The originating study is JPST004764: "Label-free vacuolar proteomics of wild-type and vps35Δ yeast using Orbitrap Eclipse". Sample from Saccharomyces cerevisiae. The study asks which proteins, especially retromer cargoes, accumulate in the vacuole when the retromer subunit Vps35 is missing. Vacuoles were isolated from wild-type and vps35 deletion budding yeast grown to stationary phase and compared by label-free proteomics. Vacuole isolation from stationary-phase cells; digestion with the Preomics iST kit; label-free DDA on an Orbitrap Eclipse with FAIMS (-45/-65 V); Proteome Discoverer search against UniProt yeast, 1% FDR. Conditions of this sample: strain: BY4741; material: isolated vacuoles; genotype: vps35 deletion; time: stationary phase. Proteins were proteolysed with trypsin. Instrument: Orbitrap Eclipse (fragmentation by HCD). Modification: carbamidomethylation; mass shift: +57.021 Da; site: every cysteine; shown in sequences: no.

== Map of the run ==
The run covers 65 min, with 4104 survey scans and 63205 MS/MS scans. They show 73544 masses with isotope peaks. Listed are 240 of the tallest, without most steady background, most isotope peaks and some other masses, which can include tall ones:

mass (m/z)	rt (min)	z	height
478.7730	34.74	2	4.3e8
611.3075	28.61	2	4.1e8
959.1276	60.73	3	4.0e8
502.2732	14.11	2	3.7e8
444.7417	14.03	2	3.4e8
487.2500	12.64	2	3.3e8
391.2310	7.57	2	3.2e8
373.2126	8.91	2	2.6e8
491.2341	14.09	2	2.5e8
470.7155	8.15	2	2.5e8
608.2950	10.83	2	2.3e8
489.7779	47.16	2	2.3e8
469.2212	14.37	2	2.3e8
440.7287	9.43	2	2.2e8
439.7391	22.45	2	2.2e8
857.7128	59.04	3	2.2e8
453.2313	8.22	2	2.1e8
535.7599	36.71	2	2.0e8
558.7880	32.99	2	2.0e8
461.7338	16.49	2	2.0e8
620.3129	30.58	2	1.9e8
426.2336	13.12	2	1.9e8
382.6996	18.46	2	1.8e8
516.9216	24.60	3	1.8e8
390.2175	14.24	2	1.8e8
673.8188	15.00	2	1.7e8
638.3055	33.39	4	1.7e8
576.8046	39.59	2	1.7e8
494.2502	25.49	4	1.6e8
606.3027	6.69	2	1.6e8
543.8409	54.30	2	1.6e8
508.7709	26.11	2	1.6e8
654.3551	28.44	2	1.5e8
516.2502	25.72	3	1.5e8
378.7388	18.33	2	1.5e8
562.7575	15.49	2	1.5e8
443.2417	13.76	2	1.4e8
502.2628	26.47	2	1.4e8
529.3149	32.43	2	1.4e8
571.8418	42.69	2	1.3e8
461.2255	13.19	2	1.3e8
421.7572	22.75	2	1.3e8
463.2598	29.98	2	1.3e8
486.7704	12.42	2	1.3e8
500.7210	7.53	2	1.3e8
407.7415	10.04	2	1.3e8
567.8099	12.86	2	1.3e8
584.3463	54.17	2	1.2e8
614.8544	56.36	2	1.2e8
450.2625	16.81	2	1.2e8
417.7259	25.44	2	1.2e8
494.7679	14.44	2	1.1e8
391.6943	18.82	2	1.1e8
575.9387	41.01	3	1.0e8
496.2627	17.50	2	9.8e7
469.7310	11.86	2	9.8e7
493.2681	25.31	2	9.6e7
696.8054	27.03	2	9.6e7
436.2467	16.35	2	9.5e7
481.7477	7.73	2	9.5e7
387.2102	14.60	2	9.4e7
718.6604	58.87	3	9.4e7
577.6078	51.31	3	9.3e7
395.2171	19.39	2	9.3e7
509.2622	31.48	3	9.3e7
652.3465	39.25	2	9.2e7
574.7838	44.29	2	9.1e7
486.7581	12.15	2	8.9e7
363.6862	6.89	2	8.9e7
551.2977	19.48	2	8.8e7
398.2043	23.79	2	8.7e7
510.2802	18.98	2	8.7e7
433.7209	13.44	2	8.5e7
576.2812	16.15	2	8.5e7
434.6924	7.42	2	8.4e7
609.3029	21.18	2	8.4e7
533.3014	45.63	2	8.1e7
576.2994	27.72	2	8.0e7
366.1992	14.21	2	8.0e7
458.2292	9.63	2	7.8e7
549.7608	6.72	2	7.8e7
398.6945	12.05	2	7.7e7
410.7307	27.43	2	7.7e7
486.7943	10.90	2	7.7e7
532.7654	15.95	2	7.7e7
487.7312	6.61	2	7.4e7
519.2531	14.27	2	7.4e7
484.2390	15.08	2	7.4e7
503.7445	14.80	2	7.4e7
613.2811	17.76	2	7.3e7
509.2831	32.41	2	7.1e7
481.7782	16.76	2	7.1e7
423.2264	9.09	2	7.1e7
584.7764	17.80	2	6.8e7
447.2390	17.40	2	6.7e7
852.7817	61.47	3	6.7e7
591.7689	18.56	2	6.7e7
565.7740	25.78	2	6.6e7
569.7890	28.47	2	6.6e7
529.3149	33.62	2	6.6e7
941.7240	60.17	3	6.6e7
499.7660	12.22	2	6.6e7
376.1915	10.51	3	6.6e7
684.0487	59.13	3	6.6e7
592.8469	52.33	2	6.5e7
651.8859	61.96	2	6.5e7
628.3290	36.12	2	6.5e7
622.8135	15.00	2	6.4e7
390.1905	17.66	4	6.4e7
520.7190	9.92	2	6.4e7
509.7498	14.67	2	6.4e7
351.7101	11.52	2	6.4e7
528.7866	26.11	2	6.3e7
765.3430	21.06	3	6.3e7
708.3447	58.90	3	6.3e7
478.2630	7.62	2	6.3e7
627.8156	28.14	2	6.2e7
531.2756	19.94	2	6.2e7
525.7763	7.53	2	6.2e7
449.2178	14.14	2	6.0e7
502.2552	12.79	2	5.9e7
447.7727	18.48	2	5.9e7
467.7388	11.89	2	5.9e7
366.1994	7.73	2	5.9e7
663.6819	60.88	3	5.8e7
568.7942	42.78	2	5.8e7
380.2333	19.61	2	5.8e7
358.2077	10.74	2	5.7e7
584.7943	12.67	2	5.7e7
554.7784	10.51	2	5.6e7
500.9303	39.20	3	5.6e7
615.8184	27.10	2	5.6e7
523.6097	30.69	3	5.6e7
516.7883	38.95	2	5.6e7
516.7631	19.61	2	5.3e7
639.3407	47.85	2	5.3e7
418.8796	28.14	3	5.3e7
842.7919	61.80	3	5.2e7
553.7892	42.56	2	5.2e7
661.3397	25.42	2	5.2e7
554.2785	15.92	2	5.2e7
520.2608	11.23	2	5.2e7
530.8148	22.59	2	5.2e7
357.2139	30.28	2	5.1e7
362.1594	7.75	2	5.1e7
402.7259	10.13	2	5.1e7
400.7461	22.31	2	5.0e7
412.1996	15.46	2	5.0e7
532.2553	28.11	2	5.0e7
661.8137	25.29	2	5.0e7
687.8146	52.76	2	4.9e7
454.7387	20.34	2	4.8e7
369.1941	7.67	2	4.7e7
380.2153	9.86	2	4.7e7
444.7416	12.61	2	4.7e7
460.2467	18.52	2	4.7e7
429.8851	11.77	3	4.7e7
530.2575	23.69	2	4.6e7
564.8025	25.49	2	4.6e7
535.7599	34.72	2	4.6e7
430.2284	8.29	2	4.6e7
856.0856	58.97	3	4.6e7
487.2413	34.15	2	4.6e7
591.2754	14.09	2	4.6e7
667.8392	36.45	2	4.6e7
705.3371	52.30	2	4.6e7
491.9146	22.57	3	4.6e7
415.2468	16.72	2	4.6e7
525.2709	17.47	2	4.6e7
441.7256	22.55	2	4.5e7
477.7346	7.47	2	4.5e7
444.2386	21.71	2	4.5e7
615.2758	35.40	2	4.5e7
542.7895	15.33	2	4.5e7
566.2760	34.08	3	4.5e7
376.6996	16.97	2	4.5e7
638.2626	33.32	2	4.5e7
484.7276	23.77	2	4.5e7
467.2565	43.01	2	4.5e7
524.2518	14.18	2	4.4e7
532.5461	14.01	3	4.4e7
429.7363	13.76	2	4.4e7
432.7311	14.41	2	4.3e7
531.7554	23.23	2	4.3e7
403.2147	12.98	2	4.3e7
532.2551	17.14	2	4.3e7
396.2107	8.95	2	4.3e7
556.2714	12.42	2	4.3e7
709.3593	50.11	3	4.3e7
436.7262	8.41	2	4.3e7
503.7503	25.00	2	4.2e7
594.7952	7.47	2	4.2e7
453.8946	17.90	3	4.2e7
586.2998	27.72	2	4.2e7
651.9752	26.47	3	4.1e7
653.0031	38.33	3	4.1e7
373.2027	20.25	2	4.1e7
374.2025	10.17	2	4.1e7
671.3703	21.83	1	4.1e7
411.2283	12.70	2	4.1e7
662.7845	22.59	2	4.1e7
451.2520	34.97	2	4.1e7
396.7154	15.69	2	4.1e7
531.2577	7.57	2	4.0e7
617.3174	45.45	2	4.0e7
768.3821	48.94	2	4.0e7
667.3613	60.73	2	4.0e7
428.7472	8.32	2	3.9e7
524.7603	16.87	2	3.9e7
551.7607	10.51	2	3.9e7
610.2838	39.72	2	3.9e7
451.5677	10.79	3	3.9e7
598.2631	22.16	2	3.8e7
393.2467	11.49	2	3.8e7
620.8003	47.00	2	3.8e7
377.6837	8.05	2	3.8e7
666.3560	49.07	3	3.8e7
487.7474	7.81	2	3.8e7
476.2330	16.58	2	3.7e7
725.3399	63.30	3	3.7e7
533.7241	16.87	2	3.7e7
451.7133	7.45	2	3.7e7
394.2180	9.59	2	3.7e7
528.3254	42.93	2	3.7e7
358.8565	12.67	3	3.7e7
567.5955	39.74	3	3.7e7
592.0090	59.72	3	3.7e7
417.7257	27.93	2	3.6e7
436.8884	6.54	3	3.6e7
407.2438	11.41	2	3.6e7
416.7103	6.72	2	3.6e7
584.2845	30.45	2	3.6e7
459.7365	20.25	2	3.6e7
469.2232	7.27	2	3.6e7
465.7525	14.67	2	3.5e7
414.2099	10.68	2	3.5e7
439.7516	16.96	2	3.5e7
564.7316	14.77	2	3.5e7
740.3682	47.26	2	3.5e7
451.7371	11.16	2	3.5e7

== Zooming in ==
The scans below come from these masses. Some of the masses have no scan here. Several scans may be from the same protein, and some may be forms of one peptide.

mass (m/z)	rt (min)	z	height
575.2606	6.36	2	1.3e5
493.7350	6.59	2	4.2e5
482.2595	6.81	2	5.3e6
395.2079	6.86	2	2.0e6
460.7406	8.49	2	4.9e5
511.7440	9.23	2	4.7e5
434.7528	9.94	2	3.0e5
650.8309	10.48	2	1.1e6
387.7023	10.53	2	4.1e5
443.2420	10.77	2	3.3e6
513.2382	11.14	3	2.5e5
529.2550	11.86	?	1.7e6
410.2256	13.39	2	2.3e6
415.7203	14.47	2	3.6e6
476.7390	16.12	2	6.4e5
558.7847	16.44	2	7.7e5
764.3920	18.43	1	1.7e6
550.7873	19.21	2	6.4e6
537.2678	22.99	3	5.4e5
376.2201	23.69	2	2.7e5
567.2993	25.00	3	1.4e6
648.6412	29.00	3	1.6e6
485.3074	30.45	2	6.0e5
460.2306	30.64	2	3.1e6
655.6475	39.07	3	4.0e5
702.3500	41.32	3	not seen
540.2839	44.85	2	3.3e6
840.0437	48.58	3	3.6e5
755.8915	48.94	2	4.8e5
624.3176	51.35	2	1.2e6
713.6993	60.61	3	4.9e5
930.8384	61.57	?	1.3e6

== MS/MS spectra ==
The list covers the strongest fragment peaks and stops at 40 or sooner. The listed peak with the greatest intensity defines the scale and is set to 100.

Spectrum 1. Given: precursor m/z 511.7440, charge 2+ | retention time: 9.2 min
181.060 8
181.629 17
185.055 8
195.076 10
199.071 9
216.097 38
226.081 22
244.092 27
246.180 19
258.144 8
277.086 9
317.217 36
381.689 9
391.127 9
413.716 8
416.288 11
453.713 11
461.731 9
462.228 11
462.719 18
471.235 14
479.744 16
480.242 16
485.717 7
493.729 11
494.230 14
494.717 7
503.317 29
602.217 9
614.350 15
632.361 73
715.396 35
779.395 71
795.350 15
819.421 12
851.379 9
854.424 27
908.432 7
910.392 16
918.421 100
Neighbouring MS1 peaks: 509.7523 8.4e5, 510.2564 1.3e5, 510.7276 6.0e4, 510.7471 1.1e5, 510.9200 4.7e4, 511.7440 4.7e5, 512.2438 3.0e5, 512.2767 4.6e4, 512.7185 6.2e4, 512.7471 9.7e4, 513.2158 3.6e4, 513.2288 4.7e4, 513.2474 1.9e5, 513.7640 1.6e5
First choice: NEM[+15.9949]ESVAVK [almost certain, 99%]
Protein: Ras-related protein RSR1 (RSR1, P13856)
Assigned peaks: 246.180 is y2, 317.217 is y3, 416.288 is y4, 503.317 is y5, 632.361 is y6, 779.395 is y7, 908.432 is y8, 244.092 is b2, 391.127 is b3, 614.350 is y6-H2O, 715.396 is y7-CH4SO, 381.689 is y7-NH3 2+, 226.081 is b2-H2O, 216.097 is a2, 479.744 is p-CH4SO 2+, 258.144 is int(SVA), 277.086 is int(EM[+15.9949]), 480.242 is p-CH4SO 2+ isotope

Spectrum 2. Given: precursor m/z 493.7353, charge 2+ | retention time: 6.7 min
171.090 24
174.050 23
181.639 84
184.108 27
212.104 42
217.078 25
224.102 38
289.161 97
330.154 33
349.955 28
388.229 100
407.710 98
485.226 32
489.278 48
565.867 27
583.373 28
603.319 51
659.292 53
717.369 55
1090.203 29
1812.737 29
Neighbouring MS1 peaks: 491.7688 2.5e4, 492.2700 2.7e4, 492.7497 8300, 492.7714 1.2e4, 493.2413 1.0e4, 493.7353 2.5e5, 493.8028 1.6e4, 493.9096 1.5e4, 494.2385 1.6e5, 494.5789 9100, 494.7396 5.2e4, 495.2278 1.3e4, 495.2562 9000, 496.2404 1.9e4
First choice: DGPNNTVGGR [almost certain, 99%]
Protein: Uncharacterized protein YHR097C (YHR097C, P38809)
Assigned peaks: 289.161 is y3, 388.229 is y4, 489.278 is y5, 603.319 is y6, 717.369 is y7, 407.710 is y8 2+, 485.226 is p-NH3 2+, 184.108 is int(PN-CO), 212.104 is int(PN)

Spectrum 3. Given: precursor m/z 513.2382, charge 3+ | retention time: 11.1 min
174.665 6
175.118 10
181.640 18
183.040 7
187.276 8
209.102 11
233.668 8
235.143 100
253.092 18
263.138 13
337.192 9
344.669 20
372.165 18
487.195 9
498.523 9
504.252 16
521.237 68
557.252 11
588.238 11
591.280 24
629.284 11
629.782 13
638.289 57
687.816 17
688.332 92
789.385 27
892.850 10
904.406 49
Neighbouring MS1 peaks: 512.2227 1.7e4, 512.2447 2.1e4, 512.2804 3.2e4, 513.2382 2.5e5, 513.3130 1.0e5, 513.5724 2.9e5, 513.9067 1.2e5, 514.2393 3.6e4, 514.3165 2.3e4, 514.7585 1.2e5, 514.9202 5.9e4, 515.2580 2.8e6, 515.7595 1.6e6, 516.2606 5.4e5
First choice: YVYAHDTPSQNSR [almost certain, 99%]
Protein: Monopolar spindle protein 2 (MPS2, P53159)
Assigned peaks: 175.118 is y1, 504.252 is y4, 591.280 is y5, 688.332 is y6, 344.669 is y6 2+, 789.385 is y7, 904.406 is y8, 521.237 is y9 2+, 638.289 is y11 2+, 687.816 is y12 2+, 263.138 is b2, 629.284 is y11-H2O 2+, 629.782 is b11-H2O 2+, 235.143 is a2, 209.102 is int(AH), 253.092 is int(HD), 372.165 is int(YAH)

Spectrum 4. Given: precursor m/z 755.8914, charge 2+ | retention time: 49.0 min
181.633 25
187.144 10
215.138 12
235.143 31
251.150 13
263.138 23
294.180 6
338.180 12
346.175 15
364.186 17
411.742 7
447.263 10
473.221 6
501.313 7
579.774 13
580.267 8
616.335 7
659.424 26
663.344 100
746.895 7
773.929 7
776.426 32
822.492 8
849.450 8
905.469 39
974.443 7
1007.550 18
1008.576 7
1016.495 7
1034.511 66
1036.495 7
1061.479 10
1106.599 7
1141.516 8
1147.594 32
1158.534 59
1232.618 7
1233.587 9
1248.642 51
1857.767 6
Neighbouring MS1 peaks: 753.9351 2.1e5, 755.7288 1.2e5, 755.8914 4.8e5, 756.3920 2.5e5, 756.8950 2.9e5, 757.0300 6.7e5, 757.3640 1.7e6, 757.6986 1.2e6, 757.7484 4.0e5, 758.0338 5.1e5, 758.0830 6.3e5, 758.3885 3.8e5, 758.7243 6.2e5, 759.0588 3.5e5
First choice: VYTLEEIPVEYR [almost certain, 99%]
Protein: Pre-rRNA-processing protein FHL1 (FHL1, P39521)
Assigned peaks: 338.180 is y2, 663.344 is y5, 776.426 is y6, 905.469 is y7, 1034.511 is y8, 1147.594 is y9, 1248.642 is y10, 263.138 is b2, 364.186 is b3, 1016.495 is y8-H2O, 346.175 is b3-H2O, 235.143 is a2, 187.144 is int(TL-CO), 215.138 is int(TL), 473.221 is int(TLEE)
Looks chimeric with: HLPVLVYANVPSENDDLVNR, charge 3, m/z 755.39; its peaks: 251.150 is b2, 501.313 is y4, 616.335 is y5, 659.424 is b6, 1061.479 is y9, 1158.534 is y10

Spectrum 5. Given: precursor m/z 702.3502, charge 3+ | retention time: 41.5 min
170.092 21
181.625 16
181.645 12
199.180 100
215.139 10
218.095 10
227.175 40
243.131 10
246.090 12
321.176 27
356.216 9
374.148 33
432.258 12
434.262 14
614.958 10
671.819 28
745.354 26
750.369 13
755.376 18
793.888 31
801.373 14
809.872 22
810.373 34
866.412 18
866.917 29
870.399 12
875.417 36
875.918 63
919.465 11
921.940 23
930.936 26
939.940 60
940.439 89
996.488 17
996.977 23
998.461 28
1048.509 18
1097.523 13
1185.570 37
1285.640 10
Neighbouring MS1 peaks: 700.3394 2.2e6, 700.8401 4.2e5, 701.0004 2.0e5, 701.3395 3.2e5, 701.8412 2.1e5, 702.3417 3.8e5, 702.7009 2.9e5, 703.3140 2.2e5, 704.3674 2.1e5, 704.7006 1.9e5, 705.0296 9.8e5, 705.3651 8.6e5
First choice: LLEYSSQVHEEINEISSK [almost certain, 99%]
Protein: Vacuolar protein sorting-associated protein 38 (VPS38, Q05919)
Assigned peaks: 321.176 is y3, 434.262 is y4, 919.465 is y8, 1048.509 is y9, 1185.570 is y10, 750.369 is y13 2+, 793.888 is y14 2+, 875.417 is y15 2+, 939.940 is y16 2+, 996.488 is y17 2+, 227.175 is b2, 356.216 is b3, 866.412 is y15-H2O 2+, 866.917 is y15-NH3 2+, 930.936 is y16-H2O 2+, 199.180 is a2, 215.139 is int(LE-CO), 243.131 is int(LE), 875.918 is y15 2+ isotope, 940.439 is y16 2+ isotope

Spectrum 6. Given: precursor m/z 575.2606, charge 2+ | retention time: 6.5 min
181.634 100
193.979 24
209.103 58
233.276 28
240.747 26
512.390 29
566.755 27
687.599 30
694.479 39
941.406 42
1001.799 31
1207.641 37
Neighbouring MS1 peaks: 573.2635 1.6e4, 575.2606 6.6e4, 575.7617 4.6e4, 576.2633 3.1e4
First choice: HATTDGDGTFK [about even, 60%]
Protein: Monopolar spindle protein 2 (MPS2, P53159), if the peptide is right
Assigned peaks: 941.406 is y9, 209.103 is b2, 566.755 is p-NH3 2+

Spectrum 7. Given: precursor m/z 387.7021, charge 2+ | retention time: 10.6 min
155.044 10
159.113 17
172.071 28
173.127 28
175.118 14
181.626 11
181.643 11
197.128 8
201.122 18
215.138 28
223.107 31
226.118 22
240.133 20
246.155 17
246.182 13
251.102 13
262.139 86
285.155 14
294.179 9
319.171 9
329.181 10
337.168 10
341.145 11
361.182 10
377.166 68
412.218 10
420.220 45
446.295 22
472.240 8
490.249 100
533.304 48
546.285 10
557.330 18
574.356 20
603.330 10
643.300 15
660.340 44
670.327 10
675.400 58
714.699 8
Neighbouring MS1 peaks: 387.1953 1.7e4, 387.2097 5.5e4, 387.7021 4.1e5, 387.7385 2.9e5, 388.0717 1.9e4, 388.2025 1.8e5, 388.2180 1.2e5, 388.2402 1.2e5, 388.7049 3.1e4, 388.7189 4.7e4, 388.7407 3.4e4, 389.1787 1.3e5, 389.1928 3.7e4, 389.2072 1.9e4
First choice: NGIIDDK [highly likely, 95%]
Protein: Vacuolar protein sorting-associated protein 38 (VPS38, Q05919)
Assigned peaks: 262.139 is y2, 377.166 is y3, 490.249 is y4, 603.330 is y5, 172.071 is b2, 285.155 is b3, 472.240 is y4-H2O, 155.044 is b2-NH3

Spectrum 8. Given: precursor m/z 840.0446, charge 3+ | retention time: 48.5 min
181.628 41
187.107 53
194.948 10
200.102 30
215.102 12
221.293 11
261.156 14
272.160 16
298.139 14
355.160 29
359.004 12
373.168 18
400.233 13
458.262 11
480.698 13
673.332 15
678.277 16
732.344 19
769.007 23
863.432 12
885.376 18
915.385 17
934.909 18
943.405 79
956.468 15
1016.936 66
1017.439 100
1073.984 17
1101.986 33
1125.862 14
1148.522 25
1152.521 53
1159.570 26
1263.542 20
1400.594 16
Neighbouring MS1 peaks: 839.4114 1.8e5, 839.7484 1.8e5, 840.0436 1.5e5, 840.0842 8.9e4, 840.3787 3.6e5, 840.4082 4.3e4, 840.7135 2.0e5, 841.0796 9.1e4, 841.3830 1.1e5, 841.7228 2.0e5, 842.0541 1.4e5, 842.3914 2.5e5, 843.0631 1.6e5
First choice: DVTGLFGGSFHHDGPFDACTPQR [highly likely, 90%]
Protein: Uncharacterized protein YHR097C (YHR097C, P38809)
Assigned peaks: 400.233 is y3, 732.344 is y6, 1148.522 is y10, 1263.542 is y11, 1400.594 is y12, 943.405 is y17 2+, 1016.936 is y18 2+, 1101.986 is y20 2+, 1152.521 is y21 2+, 215.102 is b2, 373.168 is b4, 934.909 is y17-NH3 2+, 298.139 is b3-H2O, 355.160 is b4-H2O, 187.107 is a2, 272.160 is int(TGL), 1017.439 is y18 2+ isotope

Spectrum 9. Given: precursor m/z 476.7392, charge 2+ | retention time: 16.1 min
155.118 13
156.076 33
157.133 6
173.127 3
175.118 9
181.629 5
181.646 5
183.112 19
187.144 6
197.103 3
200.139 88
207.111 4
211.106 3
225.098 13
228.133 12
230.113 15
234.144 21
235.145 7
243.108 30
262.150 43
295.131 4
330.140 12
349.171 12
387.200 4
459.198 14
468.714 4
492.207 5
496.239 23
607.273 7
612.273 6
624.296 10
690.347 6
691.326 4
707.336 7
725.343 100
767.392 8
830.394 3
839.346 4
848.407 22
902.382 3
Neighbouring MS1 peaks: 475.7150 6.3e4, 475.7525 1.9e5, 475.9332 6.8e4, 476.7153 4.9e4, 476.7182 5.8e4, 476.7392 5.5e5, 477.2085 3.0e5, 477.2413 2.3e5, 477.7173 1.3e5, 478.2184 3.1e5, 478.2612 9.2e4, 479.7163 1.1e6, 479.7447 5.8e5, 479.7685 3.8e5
First choice: NITQFDSK [almost certain, 99%]
Protein: Uncharacterized protein YHR097C (YHR097C, P38809)
Assigned peaks: 234.144 is y2, 349.171 is y3, 496.239 is y4, 624.296 is y5, 725.343 is y6, 228.133 is b2, 607.273 is y5-NH3, 707.336 is y6-H2O, 211.106 is b2-NH3, 200.139 is a2, 230.113 is int(TQ), 492.207 is int(TQFD)

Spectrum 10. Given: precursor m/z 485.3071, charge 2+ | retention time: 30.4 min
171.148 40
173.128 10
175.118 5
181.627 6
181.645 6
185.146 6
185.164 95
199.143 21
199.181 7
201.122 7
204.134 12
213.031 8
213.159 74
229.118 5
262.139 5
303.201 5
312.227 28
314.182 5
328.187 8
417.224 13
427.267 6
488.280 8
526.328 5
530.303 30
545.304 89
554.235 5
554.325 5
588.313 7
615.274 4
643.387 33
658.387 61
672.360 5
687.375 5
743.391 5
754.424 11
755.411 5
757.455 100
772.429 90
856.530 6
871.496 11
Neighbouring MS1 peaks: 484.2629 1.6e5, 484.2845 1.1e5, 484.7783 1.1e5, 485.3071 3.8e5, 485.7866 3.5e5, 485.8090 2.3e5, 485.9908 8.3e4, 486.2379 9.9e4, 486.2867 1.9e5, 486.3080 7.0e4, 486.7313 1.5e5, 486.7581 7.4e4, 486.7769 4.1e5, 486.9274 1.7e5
First choice: LVVLGAGGVGK [almost certain, 99%]
Protein: Ras-related protein RSR1 (RSR1, P13856)
Assigned peaks: 204.134 is y2, 303.201 is y3, 488.280 is y6, 545.304 is y7, 658.387 is y8, 757.455 is y9, 856.530 is y10, 213.159 is b2, 312.227 is b3, 185.164 is a2, 171.148 is int(VV-CO), 199.143 is int(VV)

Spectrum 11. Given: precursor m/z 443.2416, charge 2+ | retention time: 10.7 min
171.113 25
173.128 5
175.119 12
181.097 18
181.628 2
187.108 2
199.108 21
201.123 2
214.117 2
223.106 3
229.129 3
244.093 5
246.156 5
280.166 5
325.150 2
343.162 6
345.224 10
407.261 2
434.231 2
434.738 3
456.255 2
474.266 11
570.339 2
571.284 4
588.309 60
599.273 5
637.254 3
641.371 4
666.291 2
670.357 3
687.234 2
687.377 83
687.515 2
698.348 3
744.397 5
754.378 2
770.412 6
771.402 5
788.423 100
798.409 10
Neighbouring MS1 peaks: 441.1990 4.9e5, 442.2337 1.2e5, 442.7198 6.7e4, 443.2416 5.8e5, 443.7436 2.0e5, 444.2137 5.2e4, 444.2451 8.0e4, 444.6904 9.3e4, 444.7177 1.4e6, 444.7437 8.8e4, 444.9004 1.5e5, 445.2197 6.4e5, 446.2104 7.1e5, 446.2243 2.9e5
First choice: PTVNEVAR [almost certain, 99%]
Protein: Cytochrome c oxidase subunit 4, mitochondrial (COX4, P04037)
Assigned peaks: 175.119 is y1, 246.156 is y2, 345.224 is y3, 474.266 is y4, 588.309 is y5, 687.377 is y6, 788.423 is y7, 199.108 is b2, 229.129 is y2-NH3, 456.255 is y4-H2O, 571.284 is y5-NH3, 670.357 is y6-NH3, 770.412 is y7-H2O, 771.402 is y7-NH3, 181.097 is b2-H2O, 280.166 is b3-H2O, 171.113 is a2, 173.128 is int(TV-CO), 201.123 is int(TV), 214.117 is int(VN), 244.093 is int(NE), 325.150 is int(VNE-H2O), 343.162 is int(VNE)

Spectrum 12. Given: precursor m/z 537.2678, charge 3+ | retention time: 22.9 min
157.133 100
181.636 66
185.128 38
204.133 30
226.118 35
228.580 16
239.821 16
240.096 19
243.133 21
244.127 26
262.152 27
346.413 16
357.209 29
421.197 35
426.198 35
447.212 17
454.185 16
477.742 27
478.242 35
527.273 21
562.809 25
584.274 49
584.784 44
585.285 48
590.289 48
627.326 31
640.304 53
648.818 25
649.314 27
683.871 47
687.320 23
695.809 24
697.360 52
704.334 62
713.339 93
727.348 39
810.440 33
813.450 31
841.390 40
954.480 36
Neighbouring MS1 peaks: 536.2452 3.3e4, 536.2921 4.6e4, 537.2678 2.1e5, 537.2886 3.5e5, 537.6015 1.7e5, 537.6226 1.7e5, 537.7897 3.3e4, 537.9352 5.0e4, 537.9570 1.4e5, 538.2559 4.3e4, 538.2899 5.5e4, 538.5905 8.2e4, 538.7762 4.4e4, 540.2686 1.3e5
First choice: AIEQDVINHAQESR [almost certain, 99%]
Protein: Uncharacterized protein YHR097C (YHR097C, P38809)
Assigned peaks: 262.152 is y2, 590.289 is y5, 727.348 is y6, 841.390 is y7, 421.197 is y7 2+, 954.480 is y8, 477.742 is y8 2+, 527.273 is y9 2+, 584.784 is y10 2+, 648.818 is y11 2+, 713.339 is y12 2+, 185.128 is b2, 640.304 is y11-NH3 2+, 704.334 is y12-H2O 2+, 157.133 is a2, 243.133 is int(IE), 585.285 is y10 2+ isotope, 649.314 is y11 2+ isotope

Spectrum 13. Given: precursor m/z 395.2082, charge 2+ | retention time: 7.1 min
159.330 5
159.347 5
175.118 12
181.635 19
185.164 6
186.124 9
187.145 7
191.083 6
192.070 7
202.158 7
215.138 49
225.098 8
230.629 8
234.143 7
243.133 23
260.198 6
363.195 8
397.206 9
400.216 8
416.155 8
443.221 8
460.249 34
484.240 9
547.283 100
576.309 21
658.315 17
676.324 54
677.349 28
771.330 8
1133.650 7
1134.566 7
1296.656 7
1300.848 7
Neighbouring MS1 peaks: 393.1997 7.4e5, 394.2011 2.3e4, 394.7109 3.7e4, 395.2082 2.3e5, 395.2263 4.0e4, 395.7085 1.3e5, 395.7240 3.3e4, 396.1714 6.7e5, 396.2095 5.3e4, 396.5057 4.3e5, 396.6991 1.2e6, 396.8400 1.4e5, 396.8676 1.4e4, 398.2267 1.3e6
First choice: IESPSTR [almost certain, 99%]
Protein: Ras-related protein RSR1 (RSR1, P13856)
Assigned peaks: 175.118 is y1, 363.195 is y3, 460.249 is y4, 230.629 is y4 2+, 547.283 is y5, 676.324 is y6, 243.133 is b2, 443.221 is y4-NH3, 658.315 is y6-H2O, 215.138 is a2

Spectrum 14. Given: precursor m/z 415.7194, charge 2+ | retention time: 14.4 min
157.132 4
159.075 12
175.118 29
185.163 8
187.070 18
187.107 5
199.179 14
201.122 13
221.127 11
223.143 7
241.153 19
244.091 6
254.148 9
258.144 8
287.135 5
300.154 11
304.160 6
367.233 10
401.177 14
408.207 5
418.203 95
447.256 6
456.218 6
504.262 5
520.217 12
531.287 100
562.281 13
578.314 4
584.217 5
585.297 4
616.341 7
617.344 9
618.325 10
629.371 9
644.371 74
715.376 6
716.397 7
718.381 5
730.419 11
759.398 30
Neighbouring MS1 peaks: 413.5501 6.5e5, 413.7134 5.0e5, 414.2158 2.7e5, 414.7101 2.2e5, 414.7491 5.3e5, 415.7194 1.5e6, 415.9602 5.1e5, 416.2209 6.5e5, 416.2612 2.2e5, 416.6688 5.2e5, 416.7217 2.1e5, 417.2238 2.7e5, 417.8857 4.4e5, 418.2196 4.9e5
First choice: ADLINER [more likely than not, 65%] / ADILNER [less likely, 30%]
The I/L forms fit the peaks equally well.
Protein: Ras-related protein RSR1 (RSR1, P13856) (or a close relative)
Assigned peaks for the leading candidate: 175.118 is y1, 304.160 is y2, 418.203 is y3, 531.287 is y4, 644.371 is y5, 759.398 is y6, 187.070 is b2, 300.154 is b3, 287.135 is y2-NH3, 401.177 is y3-NH3, 159.075 is a2, 244.091 is int(NE)

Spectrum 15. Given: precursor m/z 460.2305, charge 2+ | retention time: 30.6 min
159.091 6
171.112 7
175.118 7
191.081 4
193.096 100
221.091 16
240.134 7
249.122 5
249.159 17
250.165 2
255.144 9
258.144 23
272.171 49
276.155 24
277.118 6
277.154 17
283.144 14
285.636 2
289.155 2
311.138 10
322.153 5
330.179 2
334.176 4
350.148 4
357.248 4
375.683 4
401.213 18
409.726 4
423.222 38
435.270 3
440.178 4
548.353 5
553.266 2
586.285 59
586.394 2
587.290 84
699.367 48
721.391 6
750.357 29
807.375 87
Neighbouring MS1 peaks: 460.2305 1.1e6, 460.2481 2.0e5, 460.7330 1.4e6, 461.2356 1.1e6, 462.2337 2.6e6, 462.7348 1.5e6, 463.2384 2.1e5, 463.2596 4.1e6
First choice: GYIYFEK [highly likely, 95%]
Protein: Vacuolar protein sorting-associated protein 38 (VPS38, Q05919)
Assigned peaks: 276.155 is y2, 423.222 is y3, 586.285 is y4, 699.367 is y5, 221.091 is b2, 334.176 is b3, 258.144 is y2-H2O, 193.096 is a2, 249.122 is int(FE-CO), 249.159 is int(YI-CO), 277.118 is int(FE), 277.154 is int(YI), 283.144 is int(YF-CO), 311.138 is int(YF), 440.178 is int(YFE), 553.266 is int(IYFE)

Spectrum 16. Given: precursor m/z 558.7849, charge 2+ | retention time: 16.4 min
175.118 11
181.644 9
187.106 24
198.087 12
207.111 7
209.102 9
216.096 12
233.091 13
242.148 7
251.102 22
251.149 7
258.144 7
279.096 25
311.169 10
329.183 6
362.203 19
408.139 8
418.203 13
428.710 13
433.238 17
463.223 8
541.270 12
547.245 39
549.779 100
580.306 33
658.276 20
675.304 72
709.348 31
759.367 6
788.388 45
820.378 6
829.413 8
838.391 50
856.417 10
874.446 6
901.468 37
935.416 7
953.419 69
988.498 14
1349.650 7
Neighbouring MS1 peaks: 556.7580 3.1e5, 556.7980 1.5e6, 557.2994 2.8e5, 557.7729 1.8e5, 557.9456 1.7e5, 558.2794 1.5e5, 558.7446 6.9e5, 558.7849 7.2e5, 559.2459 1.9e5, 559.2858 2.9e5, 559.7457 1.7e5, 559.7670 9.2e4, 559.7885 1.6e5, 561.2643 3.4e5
First choice: QSLLQENER [almost certain, 99%]
Protein: Monopolar spindle protein 2 (MPS2, P53159)
Assigned peaks: 175.118 is y1, 418.203 is y3, 547.245 is y4, 675.304 is y5, 788.388 is y6, 901.468 is y7, 988.498 is y8, 216.096 is b2, 329.183 is b3, 658.276 is y5-NH3, 198.087 is b2-H2O, 311.169 is b3-H2O, 549.779 is p-H2O 2+, 242.148 is int(LQ)
Looks chimeric with: YDEEFASQK, charge 2, m/z 558.74; its peaks: 279.096 is b2, 362.203 is y3, 408.139 is b3, 433.238 is y4, 580.306 is y5, 709.348 is y6, 838.391 is y7, 953.419 is y8

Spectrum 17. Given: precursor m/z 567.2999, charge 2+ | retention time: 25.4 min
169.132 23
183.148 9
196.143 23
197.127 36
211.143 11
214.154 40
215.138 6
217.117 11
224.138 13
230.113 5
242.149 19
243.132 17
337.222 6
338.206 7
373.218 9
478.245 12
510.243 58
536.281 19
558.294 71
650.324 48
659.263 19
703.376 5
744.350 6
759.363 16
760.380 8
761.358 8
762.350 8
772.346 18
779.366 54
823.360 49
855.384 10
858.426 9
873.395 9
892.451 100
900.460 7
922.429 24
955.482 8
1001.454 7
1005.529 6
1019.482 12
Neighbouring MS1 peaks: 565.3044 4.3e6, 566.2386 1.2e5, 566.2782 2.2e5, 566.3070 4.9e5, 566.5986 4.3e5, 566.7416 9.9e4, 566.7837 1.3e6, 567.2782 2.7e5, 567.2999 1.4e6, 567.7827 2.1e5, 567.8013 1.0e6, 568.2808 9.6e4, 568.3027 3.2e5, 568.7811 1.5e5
First choice: QILENYRPT [almost certain, 99%]
Protein: Vacuolar protein sorting-associated protein 38 (VPS38, Q05919)
Assigned peaks: 217.117 is y2, 373.218 is y3, 536.281 is y4, 650.324 is y5, 779.366 is y6, 892.451 is y7, 1005.529 is y8, 242.149 is b2, 761.358 is y6-H2O, 224.138 is b2-H2O, 337.222 is b3-H2O, 338.206 is b3-NH3, 744.350 is b6-NH3, 900.460 is b7-NH3, 214.154 is a2, 558.294 is p-H2O 2+, 215.138 is int(LE-CO), 243.132 is int(LE)

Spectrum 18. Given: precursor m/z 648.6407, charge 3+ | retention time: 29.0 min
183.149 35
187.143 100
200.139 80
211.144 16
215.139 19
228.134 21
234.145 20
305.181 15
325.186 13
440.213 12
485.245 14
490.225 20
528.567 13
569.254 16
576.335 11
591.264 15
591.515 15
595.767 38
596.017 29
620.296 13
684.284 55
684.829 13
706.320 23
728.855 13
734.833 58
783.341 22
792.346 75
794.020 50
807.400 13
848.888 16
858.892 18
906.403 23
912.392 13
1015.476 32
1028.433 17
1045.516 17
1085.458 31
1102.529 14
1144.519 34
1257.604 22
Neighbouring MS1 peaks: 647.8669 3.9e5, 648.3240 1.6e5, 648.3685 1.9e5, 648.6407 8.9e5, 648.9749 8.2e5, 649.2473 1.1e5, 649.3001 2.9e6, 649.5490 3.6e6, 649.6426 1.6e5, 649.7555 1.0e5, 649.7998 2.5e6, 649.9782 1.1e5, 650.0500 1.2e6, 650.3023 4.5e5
First choice: NIEMAQLESNDTINHSK [highly likely, 90%]
Protein: Vacuolar protein sorting-associated protein 38 (VPS38, Q05919)
Assigned peaks: 234.145 is y2, 485.245 is y4, 1015.476 is y9, 1144.519 is y10, 1257.604 is y11, 728.855 is y13 2+, 858.892 is y15 2+, 228.134 is b2, 620.296 is y11-H2O 2+, 200.139 is a2

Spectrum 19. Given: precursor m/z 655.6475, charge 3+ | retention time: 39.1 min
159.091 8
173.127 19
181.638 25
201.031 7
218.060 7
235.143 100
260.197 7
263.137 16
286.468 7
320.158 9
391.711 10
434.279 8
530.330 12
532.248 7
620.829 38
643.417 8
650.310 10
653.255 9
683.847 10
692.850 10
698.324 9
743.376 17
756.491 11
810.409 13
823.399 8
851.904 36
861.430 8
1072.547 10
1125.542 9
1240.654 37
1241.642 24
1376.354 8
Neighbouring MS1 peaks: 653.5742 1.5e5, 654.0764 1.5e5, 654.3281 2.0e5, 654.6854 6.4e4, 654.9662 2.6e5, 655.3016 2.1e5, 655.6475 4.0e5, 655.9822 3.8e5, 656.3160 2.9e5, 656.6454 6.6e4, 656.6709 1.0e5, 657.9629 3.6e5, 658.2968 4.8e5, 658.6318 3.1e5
First choice: YVGCTGSPAGSHTIMWLK [highly likely, 90%]
Protein: Cytochrome c oxidase subunit 4, mitochondrial (COX4, P04037)
Assigned peaks: 260.197 is y2, 1072.547 is y9, 1240.654 is y11, 620.829 is y11 2+, 692.850 is y13 2+, 743.376 is y14 2+, 823.399 is y15 2+, 851.904 is y16 2+, 263.137 is b2, 320.158 is b3, 683.847 is y13-H2O 2+, 235.143 is a2, 218.060 is int(GC), 159.091 is immonium W

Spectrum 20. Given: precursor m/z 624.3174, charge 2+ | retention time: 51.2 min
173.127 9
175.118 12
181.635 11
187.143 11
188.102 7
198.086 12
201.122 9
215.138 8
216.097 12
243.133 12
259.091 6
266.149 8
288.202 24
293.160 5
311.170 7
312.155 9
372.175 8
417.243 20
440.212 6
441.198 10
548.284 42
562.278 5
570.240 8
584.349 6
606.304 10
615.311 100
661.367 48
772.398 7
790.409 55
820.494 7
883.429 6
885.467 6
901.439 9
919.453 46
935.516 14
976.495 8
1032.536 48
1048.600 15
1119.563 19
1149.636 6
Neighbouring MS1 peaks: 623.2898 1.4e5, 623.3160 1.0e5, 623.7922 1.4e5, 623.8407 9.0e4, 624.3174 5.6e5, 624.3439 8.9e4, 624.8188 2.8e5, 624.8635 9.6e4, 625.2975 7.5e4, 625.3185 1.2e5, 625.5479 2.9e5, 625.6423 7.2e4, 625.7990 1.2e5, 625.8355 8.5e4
First choice: QSLEELMELR [almost certain, 99%]
Protein: Ras-related protein RSR1 (RSR1, P13856)
Assigned peaks: 175.118 is y1, 288.202 is y2, 417.243 is y3, 548.284 is y4, 661.367 is y5, 790.409 is y6, 919.453 is y7, 1032.536 is y8, 1119.563 is y9, 216.097 is b2, 772.398 is y6-H2O, 901.439 is y7-H2O, 198.086 is b2-H2O, 311.170 is b3-H2O, 312.155 is b3-NH3, 440.212 is b4-H2O, 441.198 is b4-NH3, 570.240 is b5-NH3, 188.102 is a2, 615.311 is p-H2O 2+, 173.127 is int(SL-CO), 201.122 is int(SL), 215.138 is int(LE-CO), 243.133 is int(LE), 259.091 is int(EE), 372.175 is int(LEE)

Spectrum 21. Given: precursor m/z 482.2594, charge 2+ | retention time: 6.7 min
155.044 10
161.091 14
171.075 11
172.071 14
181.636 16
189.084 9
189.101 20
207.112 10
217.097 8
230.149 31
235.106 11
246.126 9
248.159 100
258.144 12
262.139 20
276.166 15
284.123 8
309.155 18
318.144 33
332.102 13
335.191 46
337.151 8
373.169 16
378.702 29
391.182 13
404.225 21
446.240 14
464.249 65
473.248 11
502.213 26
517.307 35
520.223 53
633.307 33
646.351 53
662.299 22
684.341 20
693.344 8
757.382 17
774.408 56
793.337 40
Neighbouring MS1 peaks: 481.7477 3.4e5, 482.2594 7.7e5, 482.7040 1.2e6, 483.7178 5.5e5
First choice: none found
Some peaks fit a peptide that may have been co-isolated: GNCLEEDK, charge 2, m/z 482.70; its peaks: 172.071 is b2, 262.139 is y2, 332.102 is b3, 391.182 is y3, 520.223 is y4, 633.307 is y5, 793.337 is y6

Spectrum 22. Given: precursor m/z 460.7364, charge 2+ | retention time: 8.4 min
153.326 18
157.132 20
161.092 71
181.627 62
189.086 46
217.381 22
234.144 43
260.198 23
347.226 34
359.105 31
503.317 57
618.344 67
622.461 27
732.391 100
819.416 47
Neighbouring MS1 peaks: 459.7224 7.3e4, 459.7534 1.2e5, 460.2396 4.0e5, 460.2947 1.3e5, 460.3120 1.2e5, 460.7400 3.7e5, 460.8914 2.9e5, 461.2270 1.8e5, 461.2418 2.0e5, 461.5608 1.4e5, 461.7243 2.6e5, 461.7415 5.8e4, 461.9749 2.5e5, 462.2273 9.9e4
First choice: no confident match

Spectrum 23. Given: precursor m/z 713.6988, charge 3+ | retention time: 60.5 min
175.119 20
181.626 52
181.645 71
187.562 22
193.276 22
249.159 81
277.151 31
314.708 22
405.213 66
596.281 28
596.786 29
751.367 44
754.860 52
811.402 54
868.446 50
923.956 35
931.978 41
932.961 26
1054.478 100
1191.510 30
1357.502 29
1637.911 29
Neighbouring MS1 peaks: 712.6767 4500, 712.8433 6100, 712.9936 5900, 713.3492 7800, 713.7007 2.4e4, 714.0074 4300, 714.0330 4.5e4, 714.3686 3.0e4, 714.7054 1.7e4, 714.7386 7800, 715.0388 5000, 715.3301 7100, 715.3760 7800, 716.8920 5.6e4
First choice: LYQLIGIFHSTDLFNSDR [highly likely, 90%]
Protein: Vacuolar protein sorting-associated protein 38 (VPS38, Q05919)
Assigned peaks: 175.119 is y1, 751.367 is y6, 1054.478 is y9, 596.281 is y10 2+, 754.860 is y13 2+, 811.402 is y14 2+, 931.978 is y16 2+, 277.151 is b2, 405.213 is b3, 249.159 is a2, 596.786 is y10 2+ isotope

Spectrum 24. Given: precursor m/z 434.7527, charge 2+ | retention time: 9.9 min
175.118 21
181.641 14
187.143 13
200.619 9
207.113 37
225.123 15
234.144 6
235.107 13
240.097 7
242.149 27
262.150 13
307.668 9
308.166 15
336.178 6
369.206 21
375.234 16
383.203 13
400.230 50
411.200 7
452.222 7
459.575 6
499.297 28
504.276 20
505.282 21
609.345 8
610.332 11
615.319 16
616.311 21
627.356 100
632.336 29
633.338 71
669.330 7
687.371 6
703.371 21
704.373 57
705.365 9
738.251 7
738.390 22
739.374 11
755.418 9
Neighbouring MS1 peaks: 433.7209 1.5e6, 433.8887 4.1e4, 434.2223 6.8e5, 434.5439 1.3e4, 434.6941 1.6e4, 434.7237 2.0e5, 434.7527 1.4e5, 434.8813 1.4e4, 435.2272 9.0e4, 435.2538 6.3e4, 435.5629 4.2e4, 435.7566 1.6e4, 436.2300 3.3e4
First choice: LQQVPQR [almost certain, 99%]
Protein: Pre-rRNA-processing protein FHL1 (FHL1, P39521)
Assigned peaks: 175.118 is y1, 400.230 is y3, 499.297 is y4, 627.356 is y5, 755.418 is y6, 242.149 is b2, 383.203 is y3-NH3, 610.332 is y5-NH3, 738.390 is y6-NH3, 225.123 is b2-NH3
Looks chimeric with: YAQEISR, charge 2, m/z 433.72; its peaks: 235.107 is b2, 262.150 is y2, 375.234 is y3, 504.276 is y4, 632.336 is y5, 703.371 is y6

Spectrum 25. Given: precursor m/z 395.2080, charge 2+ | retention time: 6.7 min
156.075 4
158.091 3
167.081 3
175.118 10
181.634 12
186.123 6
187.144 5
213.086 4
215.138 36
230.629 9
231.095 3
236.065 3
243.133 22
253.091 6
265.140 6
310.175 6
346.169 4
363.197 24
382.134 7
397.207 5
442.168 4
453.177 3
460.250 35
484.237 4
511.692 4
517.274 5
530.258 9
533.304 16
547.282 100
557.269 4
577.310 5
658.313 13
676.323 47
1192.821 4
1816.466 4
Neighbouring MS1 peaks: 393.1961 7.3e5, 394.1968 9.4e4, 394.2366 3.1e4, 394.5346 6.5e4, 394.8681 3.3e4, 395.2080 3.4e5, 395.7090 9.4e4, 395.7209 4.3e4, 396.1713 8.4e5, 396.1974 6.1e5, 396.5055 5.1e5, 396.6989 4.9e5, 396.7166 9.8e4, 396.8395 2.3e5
Same precursor as scan 13 and at about the same time. Shared peaks include that scan's b2, y1, y3, y4, y4 2+, y5 and y6.
First choice: IESPSTR [almost certain, 99%]
Protein: Ras-related protein RSR1 (RSR1, P13856)
Assigned peaks: 175.118 is y1, 363.197 is y3, 460.250 is y4, 230.629 is y4 2+, 547.282 is y5, 676.323 is y6, 243.133 is b2, 158.091 is y1-NH3, 346.169 is y3-NH3, 530.258 is y5-NH3, 265.140 is y5-H2O 2+, 658.313 is y6-H2O, 215.138 is a2

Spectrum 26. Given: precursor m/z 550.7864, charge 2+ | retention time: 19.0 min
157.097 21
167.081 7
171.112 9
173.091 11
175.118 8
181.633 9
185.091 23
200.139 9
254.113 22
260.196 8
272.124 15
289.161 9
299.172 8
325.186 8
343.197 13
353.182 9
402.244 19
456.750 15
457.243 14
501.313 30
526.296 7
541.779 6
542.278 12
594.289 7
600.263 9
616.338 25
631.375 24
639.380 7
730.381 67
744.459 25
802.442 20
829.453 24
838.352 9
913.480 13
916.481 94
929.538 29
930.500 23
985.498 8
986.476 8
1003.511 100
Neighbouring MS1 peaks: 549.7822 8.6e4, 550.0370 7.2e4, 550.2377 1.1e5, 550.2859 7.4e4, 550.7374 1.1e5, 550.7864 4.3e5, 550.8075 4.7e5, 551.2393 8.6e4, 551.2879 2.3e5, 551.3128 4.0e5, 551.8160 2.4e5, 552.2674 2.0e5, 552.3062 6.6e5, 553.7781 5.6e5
First choice: PSSVNDVINR [almost certain, 99%]
Protein: Vacuolar protein sorting-associated protein 38 (VPS38, Q05919)
Assigned peaks: 175.118 is y1, 289.161 is y2, 402.244 is y3, 501.313 is y4, 616.338 is y5, 730.381 is y6, 829.453 is y7, 916.481 is y8, 1003.511 is y9, 185.091 is b2, 272.124 is b3, 600.263 is b6, 985.498 is y9-H2O, 167.081 is b2-H2O, 254.113 is b3-H2O, 353.182 is b4-H2O, 157.097 is a2, 541.779 is p-H2O 2+, 542.278 is p-NH3 2+

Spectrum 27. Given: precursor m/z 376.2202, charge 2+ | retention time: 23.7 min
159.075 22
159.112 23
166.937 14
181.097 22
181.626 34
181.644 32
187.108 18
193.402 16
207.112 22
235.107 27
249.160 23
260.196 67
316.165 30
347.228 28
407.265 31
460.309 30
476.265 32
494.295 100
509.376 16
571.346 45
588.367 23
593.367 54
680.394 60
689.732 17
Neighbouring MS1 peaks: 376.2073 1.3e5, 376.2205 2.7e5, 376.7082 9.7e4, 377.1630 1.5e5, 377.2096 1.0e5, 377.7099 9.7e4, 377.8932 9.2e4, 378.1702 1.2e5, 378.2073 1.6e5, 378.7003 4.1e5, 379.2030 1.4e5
First choice: ASVSFLK [almost certain, 99%]
Protein: Thiamine transporter (THI7, Q05998)
Assigned peaks: 260.196 is y2, 407.265 is y3, 494.295 is y4, 593.367 is y5, 680.394 is y6, 159.075 is b2, 159.112 is int(SV-CO), 187.108 is int(SV), 207.112 is int(SF-CO), 235.107 is int(SF)

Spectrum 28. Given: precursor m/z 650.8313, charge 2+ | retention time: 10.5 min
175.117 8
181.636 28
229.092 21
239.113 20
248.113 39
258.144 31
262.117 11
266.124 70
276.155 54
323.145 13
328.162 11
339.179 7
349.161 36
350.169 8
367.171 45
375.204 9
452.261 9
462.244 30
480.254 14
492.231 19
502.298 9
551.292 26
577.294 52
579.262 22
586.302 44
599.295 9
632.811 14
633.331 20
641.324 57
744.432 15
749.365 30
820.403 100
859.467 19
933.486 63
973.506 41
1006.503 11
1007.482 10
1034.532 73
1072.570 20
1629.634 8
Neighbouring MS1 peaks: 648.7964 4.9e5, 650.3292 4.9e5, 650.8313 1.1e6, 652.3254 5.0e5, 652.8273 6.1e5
First choice: no confident match
Some peaks fit a peptide that may have been co-isolated: GAHTIAVASTDEK, charge 2, m/z 650.33; its peaks: 266.124 is b3, 276.155 is y2, 367.171 is b4, 480.254 is b5, 492.231 is y4, 551.292 is b6, 579.262 is y5, 749.365 is y7, 820.403 is y8, 933.486 is y9, 1034.532 is y10

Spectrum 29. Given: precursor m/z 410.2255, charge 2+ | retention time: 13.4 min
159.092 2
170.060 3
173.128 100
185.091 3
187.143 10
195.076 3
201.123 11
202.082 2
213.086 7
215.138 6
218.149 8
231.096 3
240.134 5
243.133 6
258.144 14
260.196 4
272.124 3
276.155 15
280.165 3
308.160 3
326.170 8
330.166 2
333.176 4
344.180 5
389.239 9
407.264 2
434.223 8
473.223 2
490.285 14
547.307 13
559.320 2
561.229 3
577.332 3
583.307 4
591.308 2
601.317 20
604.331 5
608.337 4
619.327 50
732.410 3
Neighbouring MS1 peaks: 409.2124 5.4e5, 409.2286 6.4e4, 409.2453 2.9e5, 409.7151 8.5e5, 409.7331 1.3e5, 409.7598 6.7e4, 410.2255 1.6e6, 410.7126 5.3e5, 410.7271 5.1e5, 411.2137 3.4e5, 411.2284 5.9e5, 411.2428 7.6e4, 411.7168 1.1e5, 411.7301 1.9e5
First choice: SIETLEK [highly likely, 95%]
Protein: Vacuolar protein sorting-associated protein 38 (VPS38, Q05919) (or a close relative)
Assigned peaks: 276.155 is y2, 389.239 is y3, 490.285 is y4, 619.327 is y5, 732.410 is y6, 201.123 is b2, 330.166 is b3, 258.144 is y2-H2O, 601.317 is y5-H2O, 173.128 is a2, 187.143 is int(TL-CO), 213.086 is int(ET-H2O), 215.138 is int(TL), 231.096 is int(ET), 243.133 is int(IE), 326.170 is int(IET-H2O), 344.180 is int(IET), 473.223 is int(ETLE)
Looks chimeric with: DGVLTDAK, charge 2, m/z 409.72; its peaks: 218.149 is y2, 272.124 is b3, 333.176 is y3, 434.223 is y4, 547.307 is y5

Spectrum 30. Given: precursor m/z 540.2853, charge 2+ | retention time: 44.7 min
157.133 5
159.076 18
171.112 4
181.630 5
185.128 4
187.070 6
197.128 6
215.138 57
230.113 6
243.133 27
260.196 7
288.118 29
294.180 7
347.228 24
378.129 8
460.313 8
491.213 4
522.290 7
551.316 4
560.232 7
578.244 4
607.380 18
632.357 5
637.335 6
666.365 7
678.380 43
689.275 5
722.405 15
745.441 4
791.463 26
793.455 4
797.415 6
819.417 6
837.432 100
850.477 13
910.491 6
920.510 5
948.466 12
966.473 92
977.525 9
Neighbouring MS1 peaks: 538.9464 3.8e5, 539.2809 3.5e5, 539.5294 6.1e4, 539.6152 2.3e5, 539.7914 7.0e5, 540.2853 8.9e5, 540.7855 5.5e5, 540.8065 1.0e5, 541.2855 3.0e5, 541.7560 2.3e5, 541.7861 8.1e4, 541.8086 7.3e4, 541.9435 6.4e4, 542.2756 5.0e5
First choice: IEDDFLSLK [almost certain, 99%]
Protein: Vacuolar protein sorting-associated protein 38 (VPS38, Q05919)
Assigned peaks: 260.196 is y2, 347.228 is y3, 460.313 is y4, 607.380 is y5, 722.405 is y6, 837.432 is y7, 966.473 is y8, 243.133 is b2, 819.417 is y7-H2O, 948.466 is y8-H2O, 215.138 is a2, 378.129 is int(DDF), 491.213 is int(DDFL)
Looks chimeric with: TGEIGVDLFK, charge 2, m/z 539.79; its peaks: 159.076 is b2, 288.118 is b3, 294.180 is y2, 522.290 is y4, 678.380 is y6, 791.463 is y7, 920.510 is y8, 977.525 is y9

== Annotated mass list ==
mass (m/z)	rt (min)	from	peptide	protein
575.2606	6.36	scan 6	HATTDGDGTFK (uncertain)	MPS2, if the peptide is right
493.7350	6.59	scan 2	DGPNNTVGGR	YHR097C
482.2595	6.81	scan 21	unknown	-
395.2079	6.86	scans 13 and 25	IESPSTR	RSR1
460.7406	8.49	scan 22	unknown	-
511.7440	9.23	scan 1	NEM[+15.9949]ESVAVK	RSR1
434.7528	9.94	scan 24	LQQVPQR	FHL1
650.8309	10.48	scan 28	unknown	-
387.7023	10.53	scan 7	NGIIDDK	VPS38
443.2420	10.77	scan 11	PTVNEVAR	COX4
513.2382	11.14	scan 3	YVYAHDTPSQNSR	MPS2
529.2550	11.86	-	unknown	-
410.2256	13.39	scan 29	SIETLEK	VPS38 (or a close relative)
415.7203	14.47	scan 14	ADLINER (I or L uncertain)	RSR1 (or a close relative)
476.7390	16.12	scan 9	NITQFDSK	YHR097C
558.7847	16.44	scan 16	QSLLQENER	MPS2
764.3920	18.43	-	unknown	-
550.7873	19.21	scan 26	PSSVNDVINR	VPS38
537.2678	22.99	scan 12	AIEQDVINHAQESR	YHR097C
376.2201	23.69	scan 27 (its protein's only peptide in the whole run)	ASVSFLK	THI7 (rests on one peptide)
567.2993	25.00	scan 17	QILENYRPT	VPS38
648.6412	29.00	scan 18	NIEMAQLESNDTINHSK	VPS38
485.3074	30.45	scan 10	LVVLGAGGVGK	RSR1
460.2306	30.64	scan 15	GYIYFEK	VPS38
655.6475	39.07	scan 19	YVGCTGSPAGSHTIMWLK	COX4
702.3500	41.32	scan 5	LLEYSSQVHEEINEISSK	VPS38
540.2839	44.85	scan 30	IEDDFLSLK	VPS38
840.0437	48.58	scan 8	DVTGLFGGSFHHDGPFDACTPQR	YHR097C
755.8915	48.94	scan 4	VYTLEEIPVEYR	FHL1
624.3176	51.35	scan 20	QSLEELMELR	RSR1
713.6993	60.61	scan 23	LYQLIGIFHSTDLFNSDR	VPS38
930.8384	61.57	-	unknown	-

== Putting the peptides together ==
- Scans 1, 10, 13, 14, 20 and 25: 5 peptides of Ras-related protein RSR1 (RSR1, P13856). These scans cover residues 6-16, 88-97, 118-124, 168-176 and 188-194 of its 272 residues. 1 of the peptides could also come from a close relative.
- Scans 2, 8, 9 and 12: 4 peptides of Uncharacterized protein YHR097C (YHR097C, P38809). These scans cover residues 137-159, 174-183, 235-242 and 271-284 of its 366 residues.
- Scans 3 and 16: 2 peptides of Monopolar spindle protein 2 (MPS2, P53159). These scans cover residues 178-186 and 330-342 of its 387 residues. Scan 6 may belong here too.
- Scans 4 and 24: 2 peptides of Pre-rRNA-processing protein FHL1 (FHL1, P39521). These scans cover residues 448-459 and 571-577 of its 936 residues.
- Scans 5, 7, 15, 17, 18, 23, 26, 29 and 30: 9 peptides of Vacuolar protein sorting-associated protein 38 (VPS38, Q05919). These scans cover residues 104-110, 190-216, 229-235, 246-262, 300-334 and 431-439 of its 439 residues. 1 of the peptides could also come from a close relative.
- Scans 11 and 19: 2 peptides of Cytochrome c oxidase subunit 4, mitochondrial (COX4, P04037). These scans cover residues 108-133 of its 155 residues.